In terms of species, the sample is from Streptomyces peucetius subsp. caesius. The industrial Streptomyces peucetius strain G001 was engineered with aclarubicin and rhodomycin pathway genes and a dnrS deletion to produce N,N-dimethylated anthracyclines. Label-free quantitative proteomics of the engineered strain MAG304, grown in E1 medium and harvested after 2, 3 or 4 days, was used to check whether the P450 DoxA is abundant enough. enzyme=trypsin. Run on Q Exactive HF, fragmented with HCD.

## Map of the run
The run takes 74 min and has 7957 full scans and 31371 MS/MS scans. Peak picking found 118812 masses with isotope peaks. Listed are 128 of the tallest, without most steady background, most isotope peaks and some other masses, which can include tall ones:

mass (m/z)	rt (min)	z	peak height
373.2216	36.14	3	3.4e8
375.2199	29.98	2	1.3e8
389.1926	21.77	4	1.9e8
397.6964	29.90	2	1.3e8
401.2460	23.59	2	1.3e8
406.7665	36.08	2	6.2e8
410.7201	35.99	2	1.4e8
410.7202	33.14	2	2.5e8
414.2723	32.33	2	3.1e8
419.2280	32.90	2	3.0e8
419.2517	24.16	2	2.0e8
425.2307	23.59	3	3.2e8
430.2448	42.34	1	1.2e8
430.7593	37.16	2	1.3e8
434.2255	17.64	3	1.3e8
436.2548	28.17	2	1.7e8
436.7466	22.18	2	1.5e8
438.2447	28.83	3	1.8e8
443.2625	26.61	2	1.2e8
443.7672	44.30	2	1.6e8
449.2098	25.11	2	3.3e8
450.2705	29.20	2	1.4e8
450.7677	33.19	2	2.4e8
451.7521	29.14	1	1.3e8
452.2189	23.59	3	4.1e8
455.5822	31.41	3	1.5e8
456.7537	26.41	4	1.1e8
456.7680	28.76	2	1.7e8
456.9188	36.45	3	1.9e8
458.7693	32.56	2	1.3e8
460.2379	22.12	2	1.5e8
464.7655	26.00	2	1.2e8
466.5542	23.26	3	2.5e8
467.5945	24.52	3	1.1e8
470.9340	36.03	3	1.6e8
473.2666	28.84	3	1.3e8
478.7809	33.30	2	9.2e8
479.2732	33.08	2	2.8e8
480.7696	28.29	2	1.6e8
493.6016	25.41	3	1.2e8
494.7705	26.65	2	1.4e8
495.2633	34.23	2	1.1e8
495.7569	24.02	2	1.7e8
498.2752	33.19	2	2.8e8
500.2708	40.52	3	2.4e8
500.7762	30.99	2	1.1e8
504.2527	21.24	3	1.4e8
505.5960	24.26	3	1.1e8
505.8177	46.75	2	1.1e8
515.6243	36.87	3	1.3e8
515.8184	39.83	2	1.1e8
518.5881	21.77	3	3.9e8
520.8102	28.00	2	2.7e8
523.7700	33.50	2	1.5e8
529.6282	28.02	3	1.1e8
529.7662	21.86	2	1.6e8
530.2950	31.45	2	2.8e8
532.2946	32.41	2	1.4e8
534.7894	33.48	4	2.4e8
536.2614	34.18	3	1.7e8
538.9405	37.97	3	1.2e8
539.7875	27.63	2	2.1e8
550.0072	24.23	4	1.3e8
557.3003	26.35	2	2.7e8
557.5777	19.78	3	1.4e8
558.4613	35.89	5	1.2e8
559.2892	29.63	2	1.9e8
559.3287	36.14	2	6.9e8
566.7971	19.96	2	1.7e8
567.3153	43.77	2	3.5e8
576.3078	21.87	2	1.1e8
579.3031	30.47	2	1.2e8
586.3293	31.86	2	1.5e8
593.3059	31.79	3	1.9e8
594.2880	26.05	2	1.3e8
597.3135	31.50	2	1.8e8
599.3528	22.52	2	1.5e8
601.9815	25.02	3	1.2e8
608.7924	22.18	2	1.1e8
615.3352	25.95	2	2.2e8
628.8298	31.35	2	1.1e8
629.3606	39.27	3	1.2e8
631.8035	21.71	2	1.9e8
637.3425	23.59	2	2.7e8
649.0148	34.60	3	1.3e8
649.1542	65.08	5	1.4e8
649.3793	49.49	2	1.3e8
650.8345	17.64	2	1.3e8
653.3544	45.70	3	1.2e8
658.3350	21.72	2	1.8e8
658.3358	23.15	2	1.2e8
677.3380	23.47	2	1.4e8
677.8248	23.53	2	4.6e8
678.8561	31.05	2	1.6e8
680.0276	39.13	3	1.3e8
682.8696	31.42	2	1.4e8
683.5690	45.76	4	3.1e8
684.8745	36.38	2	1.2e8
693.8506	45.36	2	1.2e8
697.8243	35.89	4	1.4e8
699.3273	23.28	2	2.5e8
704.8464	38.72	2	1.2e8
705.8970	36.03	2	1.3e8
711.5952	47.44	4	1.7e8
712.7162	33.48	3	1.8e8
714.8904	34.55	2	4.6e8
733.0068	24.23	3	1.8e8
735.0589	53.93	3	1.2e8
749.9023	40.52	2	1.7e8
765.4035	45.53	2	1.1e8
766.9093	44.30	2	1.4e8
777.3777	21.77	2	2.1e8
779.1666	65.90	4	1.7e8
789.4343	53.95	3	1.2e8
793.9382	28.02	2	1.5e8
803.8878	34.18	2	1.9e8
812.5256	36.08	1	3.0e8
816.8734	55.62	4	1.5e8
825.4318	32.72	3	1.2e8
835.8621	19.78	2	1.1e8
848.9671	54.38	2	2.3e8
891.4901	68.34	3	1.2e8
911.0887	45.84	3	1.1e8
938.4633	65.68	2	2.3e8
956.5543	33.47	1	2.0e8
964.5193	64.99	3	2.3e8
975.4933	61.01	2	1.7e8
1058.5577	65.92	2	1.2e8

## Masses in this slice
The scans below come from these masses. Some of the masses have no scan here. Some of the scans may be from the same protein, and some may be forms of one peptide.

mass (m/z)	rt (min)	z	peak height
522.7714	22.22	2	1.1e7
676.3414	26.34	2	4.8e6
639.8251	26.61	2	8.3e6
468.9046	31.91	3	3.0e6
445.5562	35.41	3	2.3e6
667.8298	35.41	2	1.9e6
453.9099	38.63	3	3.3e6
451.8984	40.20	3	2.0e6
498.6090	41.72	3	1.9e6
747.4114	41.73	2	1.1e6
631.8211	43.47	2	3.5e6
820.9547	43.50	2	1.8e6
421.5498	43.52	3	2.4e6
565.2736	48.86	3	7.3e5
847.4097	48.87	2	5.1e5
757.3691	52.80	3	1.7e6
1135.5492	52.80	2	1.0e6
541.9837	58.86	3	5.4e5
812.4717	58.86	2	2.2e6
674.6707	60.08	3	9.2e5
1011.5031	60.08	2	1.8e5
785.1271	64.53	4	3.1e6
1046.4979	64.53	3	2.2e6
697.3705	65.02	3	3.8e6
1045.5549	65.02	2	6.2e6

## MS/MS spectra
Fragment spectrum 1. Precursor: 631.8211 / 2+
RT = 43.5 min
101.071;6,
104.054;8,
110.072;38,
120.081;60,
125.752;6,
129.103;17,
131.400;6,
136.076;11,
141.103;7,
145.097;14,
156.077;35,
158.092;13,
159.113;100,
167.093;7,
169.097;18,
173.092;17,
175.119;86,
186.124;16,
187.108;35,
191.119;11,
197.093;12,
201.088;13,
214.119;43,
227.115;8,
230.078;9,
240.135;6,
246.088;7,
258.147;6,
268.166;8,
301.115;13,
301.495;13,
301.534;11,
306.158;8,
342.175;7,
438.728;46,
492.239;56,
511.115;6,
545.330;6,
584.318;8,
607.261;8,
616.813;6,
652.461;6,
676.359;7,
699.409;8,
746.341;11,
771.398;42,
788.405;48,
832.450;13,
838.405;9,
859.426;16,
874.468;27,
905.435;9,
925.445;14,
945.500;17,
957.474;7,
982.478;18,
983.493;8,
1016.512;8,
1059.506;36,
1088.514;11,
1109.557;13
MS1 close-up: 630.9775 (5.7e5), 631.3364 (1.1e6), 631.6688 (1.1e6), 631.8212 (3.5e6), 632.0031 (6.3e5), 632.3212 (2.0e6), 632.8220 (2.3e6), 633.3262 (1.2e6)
Marked peaks: 175.119 = y1 +R | 306.158 = y2 +M | 492.239 = y3 +W | 607.261 = y4 +D | 438.728 = y6++ +LR | 187.108 = b2 +SV | 258.147 = b3 +A | 771.398 = b7 | 957.474 = b8 +W | 1088.514 = b9 +M | 158.092 = y1-NH3 | 746.341 = y5-NH3 | 859.426 = y6-NH3 | 1059.506 = y8-NH3 | 169.097 = b2-H2O | 240.135 = b3-H2O | 159.113 = a2 | 173.092 = int. AE-CO | 201.088 = int. AE | 104.054 = imm. M
Peptide matches:
1. SVAELRDWMR | almost certain
Protein: DUF885 domain-containing protein (OGH68_04940, A0ABY6I1W2)

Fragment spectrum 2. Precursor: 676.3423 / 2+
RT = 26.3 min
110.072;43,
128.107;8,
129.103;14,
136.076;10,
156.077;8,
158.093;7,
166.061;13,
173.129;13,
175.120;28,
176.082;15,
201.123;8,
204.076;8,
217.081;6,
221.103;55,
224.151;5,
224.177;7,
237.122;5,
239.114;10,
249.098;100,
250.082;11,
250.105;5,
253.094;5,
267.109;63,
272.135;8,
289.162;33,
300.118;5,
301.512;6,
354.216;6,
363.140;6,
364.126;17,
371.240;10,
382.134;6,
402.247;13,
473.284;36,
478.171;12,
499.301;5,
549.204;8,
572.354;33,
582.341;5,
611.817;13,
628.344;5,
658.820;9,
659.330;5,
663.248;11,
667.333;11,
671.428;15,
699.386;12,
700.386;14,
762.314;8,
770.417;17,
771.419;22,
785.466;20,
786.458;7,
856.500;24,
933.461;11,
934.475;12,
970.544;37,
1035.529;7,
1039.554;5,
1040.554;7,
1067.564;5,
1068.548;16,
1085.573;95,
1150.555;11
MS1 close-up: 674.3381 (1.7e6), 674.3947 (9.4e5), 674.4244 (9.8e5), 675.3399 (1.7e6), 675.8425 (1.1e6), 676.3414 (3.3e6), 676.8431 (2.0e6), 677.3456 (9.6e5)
Marked peaks: no ion series assigned
Peptide matches: unidentified

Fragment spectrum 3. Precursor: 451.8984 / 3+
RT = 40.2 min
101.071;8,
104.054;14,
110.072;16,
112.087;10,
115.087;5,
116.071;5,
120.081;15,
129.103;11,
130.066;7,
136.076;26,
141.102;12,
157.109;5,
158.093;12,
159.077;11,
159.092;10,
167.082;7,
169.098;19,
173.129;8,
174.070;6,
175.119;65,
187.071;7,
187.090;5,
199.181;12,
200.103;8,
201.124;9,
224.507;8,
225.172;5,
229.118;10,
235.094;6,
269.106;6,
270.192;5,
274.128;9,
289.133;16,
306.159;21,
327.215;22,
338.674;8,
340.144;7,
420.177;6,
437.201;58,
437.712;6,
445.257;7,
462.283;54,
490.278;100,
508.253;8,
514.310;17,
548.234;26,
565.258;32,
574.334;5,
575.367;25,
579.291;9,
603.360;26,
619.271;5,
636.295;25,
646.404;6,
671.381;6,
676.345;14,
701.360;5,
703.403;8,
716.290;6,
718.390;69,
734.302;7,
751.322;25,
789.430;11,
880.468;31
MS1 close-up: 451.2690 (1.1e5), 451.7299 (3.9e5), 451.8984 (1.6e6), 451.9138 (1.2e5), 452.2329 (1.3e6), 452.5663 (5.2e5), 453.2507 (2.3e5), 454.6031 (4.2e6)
Marked peaks: 175.119 = y1 +R | 306.159 = y2 +M | 437.201 = y3 +M | 565.258 = y4 +Q | 636.295 = y5 +A | 751.322 = y6 +D | 270.192 = b2 +RL | 327.215 = b3 +G | 490.278 = b4 +Y | 603.360 = b5 +L | 718.390 = b6 +D | 789.430 = b7 +A | 157.109 = y1-H2O | 158.093 = y1-NH3 | 289.133 = y2-NH3 | 420.177 = y3-NH3 | 548.234 = y4-NH3 | 619.271 = y5-NH3 | 734.302 = y6-NH3 | 701.360 = b6-NH3 | 462.283 = a4 | 575.367 = a5 | 159.077 = int. DA-CO | 187.071 = int. DA | 200.103 = int. AQ | 201.124 = int. LD-CO | 229.118 = int. LD | 101.071 = imm. Q | 104.054 = imm. M | 112.087 = imm. R-NH3 | 136.076 = imm. Y
Peptide matches:
1. RLGYLDAQMMR | almost certain
Protein: DUF885 domain-containing protein (OGH68_04940, A0ABY6I1W2)
Likely also present: LLPAFEGR/2 at m/z 451.76, with 508.253 = y4 | 579.291 = y5 | 671.381 = b6 | 676.345 = y6

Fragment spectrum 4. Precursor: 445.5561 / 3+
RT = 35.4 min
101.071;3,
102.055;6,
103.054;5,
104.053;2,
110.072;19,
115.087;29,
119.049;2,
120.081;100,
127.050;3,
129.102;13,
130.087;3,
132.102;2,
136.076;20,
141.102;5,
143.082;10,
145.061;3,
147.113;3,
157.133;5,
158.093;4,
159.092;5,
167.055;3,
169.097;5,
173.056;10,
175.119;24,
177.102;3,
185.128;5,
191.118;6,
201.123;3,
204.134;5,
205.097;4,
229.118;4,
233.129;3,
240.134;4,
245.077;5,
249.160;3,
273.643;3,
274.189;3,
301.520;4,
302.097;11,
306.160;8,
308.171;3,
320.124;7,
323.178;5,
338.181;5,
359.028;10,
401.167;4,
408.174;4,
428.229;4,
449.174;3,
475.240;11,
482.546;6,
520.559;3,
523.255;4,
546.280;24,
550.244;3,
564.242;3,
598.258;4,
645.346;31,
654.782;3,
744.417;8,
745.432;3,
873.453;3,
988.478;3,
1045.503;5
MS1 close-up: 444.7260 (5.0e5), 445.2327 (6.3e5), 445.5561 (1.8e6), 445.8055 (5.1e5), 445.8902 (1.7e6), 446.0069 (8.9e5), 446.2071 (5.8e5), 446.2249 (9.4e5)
Marked peaks: 175.119 = y1 +R | 338.181 = y2 +Y | 475.240 = y3 +H | 546.280 = y4 +A | 273.643 = y4++ | 645.346 = y5 +V | 323.178 = y5++ | 744.417 = y6 +V | 873.453 = y7 +E | 988.478 = y8 +D | 1045.503 = y9 +G | 523.255 = y9++ | 143.082 = b2 +AA | 158.093 = y1-NH3 | 428.229 = y7-H2O++ | 115.087 = a2 | 145.061 = int. GD-CO | 173.056 = int. GD | 177.102 = int. FG-CO | 201.123 = int. EV-CO | 205.097 = int. FG | 229.118 = int. EV | 245.077 = int. DE | 302.097 = int. GDE | 308.171 = int. VAH | 320.124 = int. FGD | 401.167 = int. GDEV | 102.055 = imm. E | 110.072 = imm. H | 120.081 = imm. F | 136.076 = imm. Y
Peptide matches:
1. AAFGDEVVAHYR | almost certain
Protein: Glutamine synthetase family protein (OGH68_06730, A0ABY6I2R4)

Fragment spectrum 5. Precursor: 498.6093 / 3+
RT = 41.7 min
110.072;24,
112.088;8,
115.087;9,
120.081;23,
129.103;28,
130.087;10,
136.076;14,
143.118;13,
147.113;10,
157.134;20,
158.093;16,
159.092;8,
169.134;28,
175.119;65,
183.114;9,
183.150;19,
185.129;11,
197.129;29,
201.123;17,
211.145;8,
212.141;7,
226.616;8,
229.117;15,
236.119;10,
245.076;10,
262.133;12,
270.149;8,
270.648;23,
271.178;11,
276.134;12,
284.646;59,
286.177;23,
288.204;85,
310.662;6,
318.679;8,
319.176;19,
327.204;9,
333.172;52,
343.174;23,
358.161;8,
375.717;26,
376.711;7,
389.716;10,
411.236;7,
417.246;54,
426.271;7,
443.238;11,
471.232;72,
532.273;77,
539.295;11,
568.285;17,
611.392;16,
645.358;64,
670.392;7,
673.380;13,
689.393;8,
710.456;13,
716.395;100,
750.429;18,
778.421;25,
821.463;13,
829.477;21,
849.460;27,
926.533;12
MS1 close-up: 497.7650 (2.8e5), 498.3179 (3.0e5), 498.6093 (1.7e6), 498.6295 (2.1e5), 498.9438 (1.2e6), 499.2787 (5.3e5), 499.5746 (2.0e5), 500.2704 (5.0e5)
Marked peaks: 175.119 = y1 +R | 288.204 = y2 +L | 417.246 = y3 +E | 532.273 = y4 +D | 645.358 = y5 +L | 716.395 = y6 +A | 829.477 = y7 +L | 926.533 = y8 +P | 343.174 = b3 +ADR | 471.232 = b4 +Q | 236.119 = b4++ | 568.285 = b5 +P | 284.646 = b5++ | 333.172 = b6++ +P | 778.421 = b7 +L | 389.716 = b7++ | 849.460 = b8 +A | 158.093 = y1-NH3 | 271.178 = y2-NH3 | 276.134 = b5-NH3++ | 443.238 = a4 | 750.429 = a7 | 821.463 = a8 | 157.134 = int. LA-CO | 183.150 = int. PL-CO | 185.129 = int. LA | 201.123 = int. LD-CO | 211.145 = int. PL | 229.117 = int. LD | 245.076 = int. DE | 358.161 = int. LDE | 112.088 = imm. R-NH3
Peptide matches:
1. ADRQPPLALDELR | almost certain
Protein: Glutamine synthetase family protein (OGH68_06730, A0ABY6I2R4)

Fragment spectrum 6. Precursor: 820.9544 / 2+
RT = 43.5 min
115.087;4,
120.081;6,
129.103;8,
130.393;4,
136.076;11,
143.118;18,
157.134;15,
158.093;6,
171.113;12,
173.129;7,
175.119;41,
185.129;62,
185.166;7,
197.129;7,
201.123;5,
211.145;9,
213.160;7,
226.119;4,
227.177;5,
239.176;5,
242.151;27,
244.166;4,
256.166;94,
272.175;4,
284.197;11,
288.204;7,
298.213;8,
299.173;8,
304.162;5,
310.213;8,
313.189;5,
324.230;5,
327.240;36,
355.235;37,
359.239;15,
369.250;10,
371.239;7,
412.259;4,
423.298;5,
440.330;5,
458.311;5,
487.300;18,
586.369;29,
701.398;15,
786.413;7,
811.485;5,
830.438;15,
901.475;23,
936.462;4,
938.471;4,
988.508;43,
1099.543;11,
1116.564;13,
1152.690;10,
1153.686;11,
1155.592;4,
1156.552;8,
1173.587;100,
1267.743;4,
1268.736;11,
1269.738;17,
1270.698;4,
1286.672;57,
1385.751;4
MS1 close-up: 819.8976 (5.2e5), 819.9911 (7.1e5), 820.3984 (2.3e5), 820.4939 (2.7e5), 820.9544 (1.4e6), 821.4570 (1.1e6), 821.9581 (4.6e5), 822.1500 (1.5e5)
Marked peaks: 175.119 = y1 +R | 288.204 = y2 +I | 359.239 = y3 +A | 458.311 = y4 +V | 586.369 = y5 +Q | 701.398 = y6 +D | 830.438 = y7 +E | 901.475 = y8 +A | 988.508 = y9 +S | 1116.564 = y10 +Q | 1173.587 = y11 +G | 1286.672 = y12 +L | 1385.751 = y13 +V | 185.129 = b2 +LA | 256.166 = b3 +A | 355.235 = b4 +V | 158.093 = y1-NH3 | 1099.543 = y10-NH3 | 1156.552 = y11-NH3 | 157.134 = a2 | 327.240 = a4 | 143.118 = int. AV-CO | 171.113 = int. AV | 185.166 = int. VL-CO | 213.160 = int. VL | 242.151 = int. AAV | 284.197 = int. AVL | 299.173 = int. LGQ | 412.259 = int. QVAI
Peptide matches:
1. LAAVLGQSAEDQVAIR | almost certain

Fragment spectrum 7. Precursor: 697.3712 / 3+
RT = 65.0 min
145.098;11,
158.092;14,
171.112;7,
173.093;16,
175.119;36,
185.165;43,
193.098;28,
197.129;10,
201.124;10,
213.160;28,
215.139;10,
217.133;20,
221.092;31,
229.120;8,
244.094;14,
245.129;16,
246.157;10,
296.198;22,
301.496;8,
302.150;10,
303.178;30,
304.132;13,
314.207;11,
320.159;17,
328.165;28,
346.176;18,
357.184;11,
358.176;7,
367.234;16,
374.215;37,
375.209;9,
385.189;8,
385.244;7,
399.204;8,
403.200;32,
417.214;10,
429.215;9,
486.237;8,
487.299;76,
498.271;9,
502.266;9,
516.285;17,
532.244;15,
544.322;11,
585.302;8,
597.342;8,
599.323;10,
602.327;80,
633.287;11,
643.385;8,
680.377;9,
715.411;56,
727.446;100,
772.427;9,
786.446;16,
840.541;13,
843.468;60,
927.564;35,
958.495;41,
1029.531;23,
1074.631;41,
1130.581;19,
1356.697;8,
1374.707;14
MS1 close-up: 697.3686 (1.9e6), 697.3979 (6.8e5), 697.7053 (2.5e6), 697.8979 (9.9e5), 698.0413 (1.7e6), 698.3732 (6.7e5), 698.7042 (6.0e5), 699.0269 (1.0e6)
Marked peaks: 175.119 = y1 +R | 246.157 = y2 +A | 303.178 = y3 +G | 374.215 = y4 +A | 487.299 = y5 +L | 602.327 = y6 +D | 715.411 = y7 +L | 786.446 = y8 +A | 843.468 = y9 +G | 958.495 = y10 +D | 1029.531 = y11 +A | 1130.581 = y12 +T | 1374.707 = y14 +PF | 213.160 = b2 +VL | 314.207 = b3 +T | 385.244 = b4 +A | 516.285 = b5 +M | 158.092 = y1-NH3 | 357.184 = y4-NH3 | 585.302 = y6-NH3 | 1356.697 = y14-H2O | 296.198 = b3-H2O | 367.234 = b4-H2O | 498.271 = b5-H2O | 597.342 = b6-H2O | 185.165 = a2 | 145.098 = int. TA-CO | 173.093 = int. TA | 197.129 = int. LT-H2O | 201.124 = int. VT | 215.139 = int. LT | 217.133 = int. PF-CO | 229.120 = int. LD | 244.094 = int. ADG | 245.129 = int. PF | 302.150 = int. FTA-H2O | 304.132 = int. TAM | 320.159 = int. FTA | 328.165 = int. TPF-H2O | 346.176 = int. TPF | 403.200 = int. TAMV | 417.214 = int. LTAM | 429.215 = int. MVTP | 532.244 = int. PFTAD
Peptide matches:
1. VLTAMVTPFTADGALDLAGAR | almost certain

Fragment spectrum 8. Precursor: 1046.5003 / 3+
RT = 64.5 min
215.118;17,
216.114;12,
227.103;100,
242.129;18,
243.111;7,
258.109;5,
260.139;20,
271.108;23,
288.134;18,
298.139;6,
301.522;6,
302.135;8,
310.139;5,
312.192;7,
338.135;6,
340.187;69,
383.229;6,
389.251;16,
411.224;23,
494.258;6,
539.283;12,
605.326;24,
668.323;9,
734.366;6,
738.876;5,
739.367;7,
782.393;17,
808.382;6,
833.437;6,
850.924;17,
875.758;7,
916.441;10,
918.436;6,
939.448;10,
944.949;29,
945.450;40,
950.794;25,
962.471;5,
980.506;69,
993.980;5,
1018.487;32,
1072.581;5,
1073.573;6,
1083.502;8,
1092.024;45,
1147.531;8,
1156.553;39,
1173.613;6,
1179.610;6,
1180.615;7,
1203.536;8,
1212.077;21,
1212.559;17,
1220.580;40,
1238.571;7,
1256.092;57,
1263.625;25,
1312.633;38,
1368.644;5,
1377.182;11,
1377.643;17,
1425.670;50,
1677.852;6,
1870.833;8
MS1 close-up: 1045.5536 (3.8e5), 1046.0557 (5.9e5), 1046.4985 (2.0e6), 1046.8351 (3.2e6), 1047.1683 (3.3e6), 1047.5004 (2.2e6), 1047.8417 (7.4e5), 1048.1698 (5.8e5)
Marked peaks: 389.251 = y3 +LTR | 605.326 = y5 +SE | 734.366 = y6 +E | 833.437 = y7 +V | 980.506 = y8 +F | 1263.625 = y11 +PAD | 738.876 = y13++ +GR | 782.393 = y14++ +S | 850.924 = y15++ +H | 916.441 = y16++ +M | 944.949 = y17++ +G | 1018.487 = y18++ +F | 1092.024 = y19++ +F | 1156.553 = y20++ +E | 1220.580 = y21++ +Q | 1256.092 = y22++ +A | 1312.633 = y23++ +L | 918.436 = y24+++ +E | 1425.670 = y25++ +P | 950.794 = y25+++ | 288.134 = b2 +WT | 1083.502 = y19-NH3++ | 1147.531 = y20-H2O++ | 1368.644 = y24-NH3++ | 260.139 = a2 | 227.103 = int. PE | 258.109 = int. QE | 340.187 = int. PEL | 411.224 = int. PELA | 539.283 = int. PELAQ | 668.323 = int. PELAQE | 945.450 = y17++ 13C
Peptide matches:
1. WTPELAQEFFGMHSGRPADFVESELTR | almost certain
Protein: DUF885 domain-containing protein (OGH68_04940, A0ABY6I1W2)

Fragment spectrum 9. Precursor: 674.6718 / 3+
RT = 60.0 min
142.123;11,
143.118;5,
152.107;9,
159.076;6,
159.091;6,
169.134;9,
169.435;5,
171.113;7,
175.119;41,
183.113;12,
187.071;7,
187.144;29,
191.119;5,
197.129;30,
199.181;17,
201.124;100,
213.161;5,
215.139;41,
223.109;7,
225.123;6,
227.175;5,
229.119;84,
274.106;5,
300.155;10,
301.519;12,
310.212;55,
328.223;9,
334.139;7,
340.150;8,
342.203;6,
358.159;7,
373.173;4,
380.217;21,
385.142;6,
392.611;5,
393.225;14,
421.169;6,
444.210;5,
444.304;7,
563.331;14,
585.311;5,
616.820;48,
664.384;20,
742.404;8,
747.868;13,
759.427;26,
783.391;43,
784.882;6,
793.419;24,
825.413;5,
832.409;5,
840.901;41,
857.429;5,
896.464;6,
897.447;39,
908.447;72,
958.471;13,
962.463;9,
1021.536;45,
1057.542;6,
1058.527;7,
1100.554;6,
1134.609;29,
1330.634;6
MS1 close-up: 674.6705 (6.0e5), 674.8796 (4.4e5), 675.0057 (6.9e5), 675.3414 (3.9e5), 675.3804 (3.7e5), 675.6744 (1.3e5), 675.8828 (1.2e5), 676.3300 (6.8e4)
Marked peaks: 175.119 = y1 +R | 444.304 = y3 +LR | 759.427 = y5 +WE | 380.217 = y5++ | 616.820 = y10++ | 747.868 = y12++ +FD | 783.391 = y13++ +A | 840.901 = y14++ +D | 897.447 = y15++ +L | 229.119 = b2 +VE | 342.203 = b3 +L | 742.404 = y5-NH3 | 857.429 = y6-NH3 | 958.471 = y7-NH3 | 1057.542 = y8-NH3 | 1330.634 = y11-NH3 | 201.124 = a2 | 143.118 = int. AV-CO | 159.076 = int. SA | 171.113 = int. AV | 187.071 = int. DA | 274.106 = int. DSA | 300.155 = int. LDA | 334.139 = int. DAF | 340.150 = int. ELD-H2O | 358.159 = int. ELD | 373.173 = int. DSAV | 421.169 = int. AFDS | 585.311 = int. WELR | 159.091 = imm. W
Peptide matches:
1. VELDAFDSAVTDWELRR | almost certain
Protein: Glutamine synthetase family protein (OGH68_06730, A0ABY6I2R4)
Likely also present: LTLLDETGIAFR/2 at m/z 674.88, with 215.139 = b2 | 328.223 = b3 | 393.225 = y3 | 563.331 = y5 | 793.419 = y7 | 908.447 = y8 | 1021.536 = y9 | 1134.609 = y10

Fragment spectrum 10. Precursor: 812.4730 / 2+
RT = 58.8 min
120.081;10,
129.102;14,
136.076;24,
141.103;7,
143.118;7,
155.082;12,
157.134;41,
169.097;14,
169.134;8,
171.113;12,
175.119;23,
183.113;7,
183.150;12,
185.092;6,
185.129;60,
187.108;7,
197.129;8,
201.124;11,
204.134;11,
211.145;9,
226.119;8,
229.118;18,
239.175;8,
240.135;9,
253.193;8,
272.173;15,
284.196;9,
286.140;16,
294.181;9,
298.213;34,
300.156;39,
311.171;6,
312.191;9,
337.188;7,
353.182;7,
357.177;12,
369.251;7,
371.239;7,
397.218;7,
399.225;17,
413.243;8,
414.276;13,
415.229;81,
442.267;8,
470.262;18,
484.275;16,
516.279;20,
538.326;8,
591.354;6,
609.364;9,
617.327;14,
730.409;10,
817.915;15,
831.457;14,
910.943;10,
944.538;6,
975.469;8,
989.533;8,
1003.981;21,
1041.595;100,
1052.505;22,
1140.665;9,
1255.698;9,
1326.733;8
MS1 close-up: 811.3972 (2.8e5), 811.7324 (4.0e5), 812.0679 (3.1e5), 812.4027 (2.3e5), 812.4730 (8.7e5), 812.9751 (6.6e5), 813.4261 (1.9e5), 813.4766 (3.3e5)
Marked peaks: 204.134 = y2 +GK | 415.229 = y5 +PGG | 516.279 = y6 +T | 617.327 = y7 +T | 730.409 = y8 +L | 831.457 = y9 +T | 944.538 = y10 +L | 1041.595 = y11 +P | 1140.665 = y12 +V | 1255.698 = y13 +D | 1326.733 = y14 +A | 185.129 = b2 +AL | 298.213 = b3 +L | 369.251 = b4 +A | 484.275 = b5 +D | 129.102 = y1-H2O | 187.108 = y2-NH3 | 157.134 = a2 | 155.082 = int. PG | 169.134 = int. VP-CO | 183.150 = int. PL-CO | 197.129 = int. VP | 211.145 = int. PL | 286.140 = int. ADV | 294.181 = int. PLT-H2O | 300.156 = int. LAD | 312.191 = int. PLT | 357.177 = int. TTPG | 399.225 = int. LADV | 413.243 = int. LLAD
Peptide matches:
1. ALLADVPLTLTTPGGGK | almost certain

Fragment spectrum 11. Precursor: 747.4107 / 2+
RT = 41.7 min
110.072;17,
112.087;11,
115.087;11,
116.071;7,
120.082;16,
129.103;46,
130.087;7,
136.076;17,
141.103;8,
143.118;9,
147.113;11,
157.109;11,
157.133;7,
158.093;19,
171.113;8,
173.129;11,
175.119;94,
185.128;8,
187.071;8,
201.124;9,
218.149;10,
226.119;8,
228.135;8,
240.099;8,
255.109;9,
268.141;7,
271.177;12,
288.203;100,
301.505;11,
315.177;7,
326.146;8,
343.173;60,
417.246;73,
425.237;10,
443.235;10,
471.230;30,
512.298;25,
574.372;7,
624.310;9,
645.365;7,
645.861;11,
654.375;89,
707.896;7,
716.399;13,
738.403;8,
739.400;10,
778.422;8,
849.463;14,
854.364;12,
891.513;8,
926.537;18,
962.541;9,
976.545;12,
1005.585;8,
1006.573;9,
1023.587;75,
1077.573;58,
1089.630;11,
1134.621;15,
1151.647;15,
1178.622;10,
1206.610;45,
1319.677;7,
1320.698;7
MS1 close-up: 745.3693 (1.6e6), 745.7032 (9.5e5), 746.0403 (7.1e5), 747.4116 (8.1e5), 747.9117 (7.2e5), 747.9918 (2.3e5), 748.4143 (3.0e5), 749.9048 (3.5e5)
Same neutral mass as scan 5, in a different charge state and at about the same time. Recurring here: scan 5's b7, b8, y1, y2, y3, y5, y6 and y8.
Marked peaks: 175.119 = y1 +R | 288.203 = y2 +L | 417.246 = y3 +E | 645.365 = y5 +LD | 716.399 = y6 +A | 926.537 = y8 +PL | 1023.587 = y9 +P | 512.298 = y9++ | 1151.647 = y10 +Q | 654.375 = y11++ +R | 187.071 = b2 +AD | 343.173 = b3 +R | 471.230 = b4 +Q | 778.422 = b7 +PPL | 849.463 = b8 +A | 425.237 = b8++ | 962.541 = b9 +L | 1077.573 = b10 +D | 1206.610 = b11 +E | 1319.677 = b12 +L | 157.109 = y1-H2O | 158.093 = y1-NH3 | 271.177 = y2-NH3 | 1005.585 = y9-H2O | 1006.573 = y9-NH3 | 1134.621 = y10-NH3 | 645.861 = y11-NH3++ | 326.146 = b3-NH3 | 315.177 = a3 | 443.235 = a4 | 1178.622 = a11 | 738.403 = parent-H2O++ | 157.133 = int. LA-CO | 185.128 = int. LA | 226.119 = int. QP | 112.087 = imm. R-NH3
Peptide matches:
1. ADRQPPLALDELR | almost certain
Protein: Glutamine synthetase family protein (OGH68_06730, A0ABY6I2R4)

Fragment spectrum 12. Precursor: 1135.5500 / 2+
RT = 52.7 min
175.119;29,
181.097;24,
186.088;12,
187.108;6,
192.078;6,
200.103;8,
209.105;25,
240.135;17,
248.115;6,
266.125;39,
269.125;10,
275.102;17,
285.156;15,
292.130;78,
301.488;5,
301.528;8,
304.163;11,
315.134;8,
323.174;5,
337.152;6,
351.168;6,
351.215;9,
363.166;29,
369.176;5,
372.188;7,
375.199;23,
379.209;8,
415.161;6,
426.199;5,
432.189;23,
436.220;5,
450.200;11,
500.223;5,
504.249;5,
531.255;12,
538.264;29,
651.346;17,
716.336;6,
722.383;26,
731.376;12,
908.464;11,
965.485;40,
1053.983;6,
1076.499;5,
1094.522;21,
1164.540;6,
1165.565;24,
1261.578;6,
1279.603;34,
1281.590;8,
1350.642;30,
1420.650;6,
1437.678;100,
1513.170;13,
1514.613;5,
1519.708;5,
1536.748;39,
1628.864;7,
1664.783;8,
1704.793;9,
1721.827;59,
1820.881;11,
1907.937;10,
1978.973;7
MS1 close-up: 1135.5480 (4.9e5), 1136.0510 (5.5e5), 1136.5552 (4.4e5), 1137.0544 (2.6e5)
Marked peaks: 175.119 = y1 +R | 304.163 = y2 +E | 375.199 = y3 +A | 538.264 = y4 +Y | 651.346 = y5 +L | 722.383 = y6 +A | 908.464 = y7 +W | 965.485 = y8 +G | 1094.522 = y9 +E | 1165.565 = y10 +A | 1279.603 = y11 +N | 1350.642 = y12 +A | 1437.678 = y13 +S | 1536.748 = y14 +V | 1721.827 = y16 +GQ | 1820.881 = y17 +V | 1907.937 = y18 +S | 1978.973 = y19 +A | 292.130 = b2 +YQ | 363.166 = b3 +A | 450.200 = b4 +S | 1420.650 = y13-NH3 | 1519.708 = y14-NH3 | 1704.793 = y16-NH3 | 275.102 = b2-NH3 | 432.189 = b4-H2O | 531.255 = b5-H2O | 716.336 = b7-H2O | 186.088 = int. GQ | 187.108 = int. SV | 200.103 = int. QA | 285.156 = int. VGQ | 372.188 = int. SVGQ
Peptide matches:
1. YQASVGQVSANAEGWALYAER | almost certain
Protein: DUF885 domain-containing protein (OGH68_04940, A0ABY6I1W2)

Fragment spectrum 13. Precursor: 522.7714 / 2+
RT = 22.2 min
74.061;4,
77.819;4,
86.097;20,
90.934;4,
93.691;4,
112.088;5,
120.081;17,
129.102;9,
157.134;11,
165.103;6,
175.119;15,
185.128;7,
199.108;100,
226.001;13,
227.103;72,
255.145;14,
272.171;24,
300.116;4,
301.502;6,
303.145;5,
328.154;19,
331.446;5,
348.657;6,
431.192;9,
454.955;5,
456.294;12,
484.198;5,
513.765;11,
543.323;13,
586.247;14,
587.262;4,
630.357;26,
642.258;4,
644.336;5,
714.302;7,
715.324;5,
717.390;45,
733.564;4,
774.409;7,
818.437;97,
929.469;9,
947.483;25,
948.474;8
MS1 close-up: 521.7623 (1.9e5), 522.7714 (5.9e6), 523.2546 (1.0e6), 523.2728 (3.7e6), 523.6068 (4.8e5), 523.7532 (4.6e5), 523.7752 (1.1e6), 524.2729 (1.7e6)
Marked peaks: 175.119 = y1 +R | 272.171 = y2 +P | 456.294 = y4 +AL | 543.323 = y5 +S | 630.357 = y6 +S | 717.390 = y7 +S | 818.437 = y8 +T | 947.483 = y9 +E | 227.103 = b2 +PE | 328.154 = b3 +T | 255.145 = y2-NH3 | 929.469 = y9-H2O | 484.198 = b5-H2O | 199.108 = a2 | 513.765 = parent-H2O++ | 157.134 = int. AL-CO | 185.128 = int. AL | 74.061 = imm. T | 86.097 = imm. L/I | 112.088 = imm. R-NH3
Peptide matches:
1. PETSSSALPR | almost certain
Protein: DUF885 domain-containing protein (OGH68_04940, A0ABY6I1W2)

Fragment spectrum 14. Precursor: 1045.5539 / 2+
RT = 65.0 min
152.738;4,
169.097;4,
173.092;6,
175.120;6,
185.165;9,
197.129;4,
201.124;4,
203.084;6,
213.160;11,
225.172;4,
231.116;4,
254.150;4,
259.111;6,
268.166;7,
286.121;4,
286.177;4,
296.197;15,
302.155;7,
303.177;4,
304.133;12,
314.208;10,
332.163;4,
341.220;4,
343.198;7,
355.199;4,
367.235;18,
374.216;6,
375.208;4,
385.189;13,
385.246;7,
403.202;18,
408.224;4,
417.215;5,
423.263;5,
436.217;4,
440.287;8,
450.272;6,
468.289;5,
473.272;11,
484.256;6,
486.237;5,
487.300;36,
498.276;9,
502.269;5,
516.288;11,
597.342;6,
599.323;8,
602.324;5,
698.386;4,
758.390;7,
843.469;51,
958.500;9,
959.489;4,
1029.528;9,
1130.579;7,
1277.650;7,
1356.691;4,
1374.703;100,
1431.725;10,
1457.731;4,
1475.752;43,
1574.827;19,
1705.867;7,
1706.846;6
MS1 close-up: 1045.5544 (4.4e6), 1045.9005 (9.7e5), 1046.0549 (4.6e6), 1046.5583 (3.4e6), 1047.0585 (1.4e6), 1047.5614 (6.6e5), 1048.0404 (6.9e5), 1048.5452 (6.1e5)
Same neutral mass as scan 7, in a different charge state and at about the same time. Recurring here: scan 7's y4, y5, y6, y9, y10, y11, y12 and y14.
Marked peaks: 175.120 = y1 +R | 303.177 = y3 +GA | 374.216 = y4 +A | 487.300 = y5 +L | 602.324 = y6 +D | 843.469 = y9 +GAL | 958.500 = y10 +D | 1029.528 = y11 +A | 1130.579 = y12 +T | 1277.650 = y13 +F | 1374.703 = y14 +P | 1475.752 = y15 +T | 1574.827 = y16 +V | 1705.867 = y17 +M | 213.160 = b2 +VL | 314.208 = b3 +T | 385.246 = b4 +A | 516.288 = b5 +M | 1356.691 = y14-H2O | 1457.731 = y15-H2O | 296.197 = b3-H2O | 367.235 = b4-H2O | 498.276 = b5-H2O | 597.342 = b6-H2O | 698.386 = b7-H2O | 185.165 = a2 | 173.092 = int. TA | 201.124 = int. VT | 203.084 = int. AM | 231.116 = int. MV | 268.166 = int. LTA-H2O | 286.121 = int. TAM-H2O | 286.177 = int. LTA | 302.155 = int. AMV | 304.133 = int. TAM | 332.163 = int. MVT | 403.202 = int. TAMV | 417.215 = int. LTAM
Peptide matches:
1. VLTAMVTPFTADGALDLAGAR | almost certain

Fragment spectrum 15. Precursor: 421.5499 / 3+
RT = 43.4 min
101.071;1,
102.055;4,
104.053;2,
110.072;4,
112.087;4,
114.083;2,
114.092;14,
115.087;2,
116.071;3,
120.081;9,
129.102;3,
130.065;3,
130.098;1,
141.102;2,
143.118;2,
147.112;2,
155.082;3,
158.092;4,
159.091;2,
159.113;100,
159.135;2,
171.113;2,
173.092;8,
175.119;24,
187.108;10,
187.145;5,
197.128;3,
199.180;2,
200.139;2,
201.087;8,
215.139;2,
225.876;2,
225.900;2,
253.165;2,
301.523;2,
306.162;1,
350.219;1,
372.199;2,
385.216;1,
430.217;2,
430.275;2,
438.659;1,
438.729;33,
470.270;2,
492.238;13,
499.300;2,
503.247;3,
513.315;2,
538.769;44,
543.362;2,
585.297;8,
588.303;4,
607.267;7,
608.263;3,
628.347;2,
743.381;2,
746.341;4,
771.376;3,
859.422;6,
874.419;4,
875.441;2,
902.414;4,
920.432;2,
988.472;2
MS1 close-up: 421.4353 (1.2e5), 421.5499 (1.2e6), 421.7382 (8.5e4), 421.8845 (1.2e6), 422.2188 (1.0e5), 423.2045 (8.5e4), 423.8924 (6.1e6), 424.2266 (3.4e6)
Same neutral mass as scan 1, in a different charge state and at about the same time. Shared peaks include that scan's b2, y1, y2, y3, y4 and y6++.
Marked peaks: 175.119 = y1 +R | 306.162 = y2 +M | 492.238 = y3 +W | 607.267 = y4 +D | 438.729 = y6++ +LR | 503.247 = y7++ +E | 538.769 = y8++ +A | 588.303 = y9++ +V | 187.108 = b2 +SV | 158.092 = y1-NH3 | 746.341 = y5-NH3 | 859.422 = y6-NH3 | 430.217 = y6-NH3++ | 988.472 = y7-NH3 | 159.113 = a2 | 143.118 = int. VA-CO | 171.113 = int. VA | 173.092 = int. AE-CO | 201.087 = int. AE | 470.270 = int. AELR | 102.055 = imm. E | 104.053 = imm. M | 112.087 = imm. R-NH3 | 159.091 = imm. W
Peptide matches:
1. SVAELRDWMR | almost certain
Protein: DUF885 domain-containing protein (OGH68_04940, A0ABY6I1W2)

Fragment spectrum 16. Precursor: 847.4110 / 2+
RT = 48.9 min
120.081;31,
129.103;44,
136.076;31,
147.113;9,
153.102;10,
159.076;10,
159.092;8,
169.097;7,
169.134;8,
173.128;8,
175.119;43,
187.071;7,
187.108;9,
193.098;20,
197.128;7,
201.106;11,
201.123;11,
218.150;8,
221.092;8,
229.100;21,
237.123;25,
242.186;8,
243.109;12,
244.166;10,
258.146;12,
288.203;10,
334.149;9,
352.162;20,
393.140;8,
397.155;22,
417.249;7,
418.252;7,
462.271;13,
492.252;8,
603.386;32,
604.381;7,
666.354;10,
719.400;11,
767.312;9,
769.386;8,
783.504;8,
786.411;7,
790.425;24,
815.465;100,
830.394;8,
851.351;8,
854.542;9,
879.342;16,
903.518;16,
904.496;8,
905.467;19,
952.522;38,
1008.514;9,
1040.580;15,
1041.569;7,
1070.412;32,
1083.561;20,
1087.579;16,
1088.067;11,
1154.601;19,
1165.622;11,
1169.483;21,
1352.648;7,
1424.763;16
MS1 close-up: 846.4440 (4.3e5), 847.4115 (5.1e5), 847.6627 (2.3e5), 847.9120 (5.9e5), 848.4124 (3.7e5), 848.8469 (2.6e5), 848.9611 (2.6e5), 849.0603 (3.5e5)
Marked peaks: 175.119 = y1 +R | 288.203 = y2 +L | 603.386 = y5 +LTT | 815.465 = y7 +PD | 952.522 = y8 +H | 1083.561 = y9 +M | 1154.601 = y10 +A | 221.092 = b2 +GY | 393.140 = b4 +GD | 879.342 = b8 | 193.098 = a2 | 851.351 = a8 | 120.081 = imm. F | 136.076 = imm. Y
Peptide matches:
1. GYGDFAMHPDLTTLR | highly likely
Protein: Glutamine synthetase family protein (OGH68_06730, A0ABY6I2R4)

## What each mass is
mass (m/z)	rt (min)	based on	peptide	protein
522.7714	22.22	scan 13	PETSSSALPR	DUF885 domain-containing protein (A0ABY6I1W2)
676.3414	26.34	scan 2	no label	-
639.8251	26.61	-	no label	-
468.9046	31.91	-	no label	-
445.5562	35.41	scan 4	AAFGDEVVAHYR	Glutamine synthetase family protein (A0ABY6I2R4)
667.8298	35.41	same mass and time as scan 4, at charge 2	AAFGDEVVAHYR	Glutamine synthetase family protein (A0ABY6I2R4)
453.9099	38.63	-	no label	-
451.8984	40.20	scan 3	RLGYLDAQMMR	DUF885 domain-containing protein (A0ABY6I1W2)
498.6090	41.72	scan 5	ADRQPPLALDELR	Glutamine synthetase family protein (A0ABY6I2R4)
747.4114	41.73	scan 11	ADRQPPLALDELR	Glutamine synthetase family protein (A0ABY6I2R4)
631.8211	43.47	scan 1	SVAELRDWMR	DUF885 domain-containing protein (A0ABY6I1W2)
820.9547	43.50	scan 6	LAAVLGQSAEDQVAIR	-
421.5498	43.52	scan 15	SVAELRDWMR	DUF885 domain-containing protein (A0ABY6I1W2)
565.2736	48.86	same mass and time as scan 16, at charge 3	GYGDFAMHPDLTTLR	Glutamine synthetase family protein (A0ABY6I2R4)
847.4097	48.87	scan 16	GYGDFAMHPDLTTLR	Glutamine synthetase family protein (A0ABY6I2R4)
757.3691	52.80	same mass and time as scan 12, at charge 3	YQASVGQVSANAEGWALYAER	DUF885 domain-containing protein (A0ABY6I1W2)
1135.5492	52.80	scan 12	YQASVGQVSANAEGWALYAER	DUF885 domain-containing protein (A0ABY6I1W2)
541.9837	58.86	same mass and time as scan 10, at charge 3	ALLADVPLTLTTPGGGK	-
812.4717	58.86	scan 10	ALLADVPLTLTTPGGGK	-
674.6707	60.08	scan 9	VELDAFDSAVTDWELRR	Glutamine synthetase family protein (A0ABY6I2R4)
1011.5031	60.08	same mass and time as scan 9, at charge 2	VELDAFDSAVTDWELRR	Glutamine synthetase family protein (A0ABY6I2R4)
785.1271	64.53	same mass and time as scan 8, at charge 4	WTPELAQEFFGMHSGRPADFVESELTR	DUF885 domain-containing protein (A0ABY6I1W2)
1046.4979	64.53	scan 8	WTPELAQEFFGMHSGRPADFVESELTR	DUF885 domain-containing protein (A0ABY6I1W2)
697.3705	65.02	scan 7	VLTAMVTPFTADGALDLAGAR	-
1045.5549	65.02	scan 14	VLTAMVTPFTADGALDLAGAR	-

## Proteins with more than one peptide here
- Scans 1, 3, 8, 12, 13 and 15: 5 peptides of DUF885 domain-containing protein (OGH68_04940, A0ABY6I1W2). These scans cover residues 2-11, 210-219, 404-424, 438-448 and 476-502 of its 562 residues.
- Scans 4, 5, 9, 11 and 16: 4 peptides of Glutamine synthetase family protein (OGH68_06730, A0ABY6I2R4). These scans cover residues 2-14, 82-96, 417-428 and 433-449 of its 454 residues.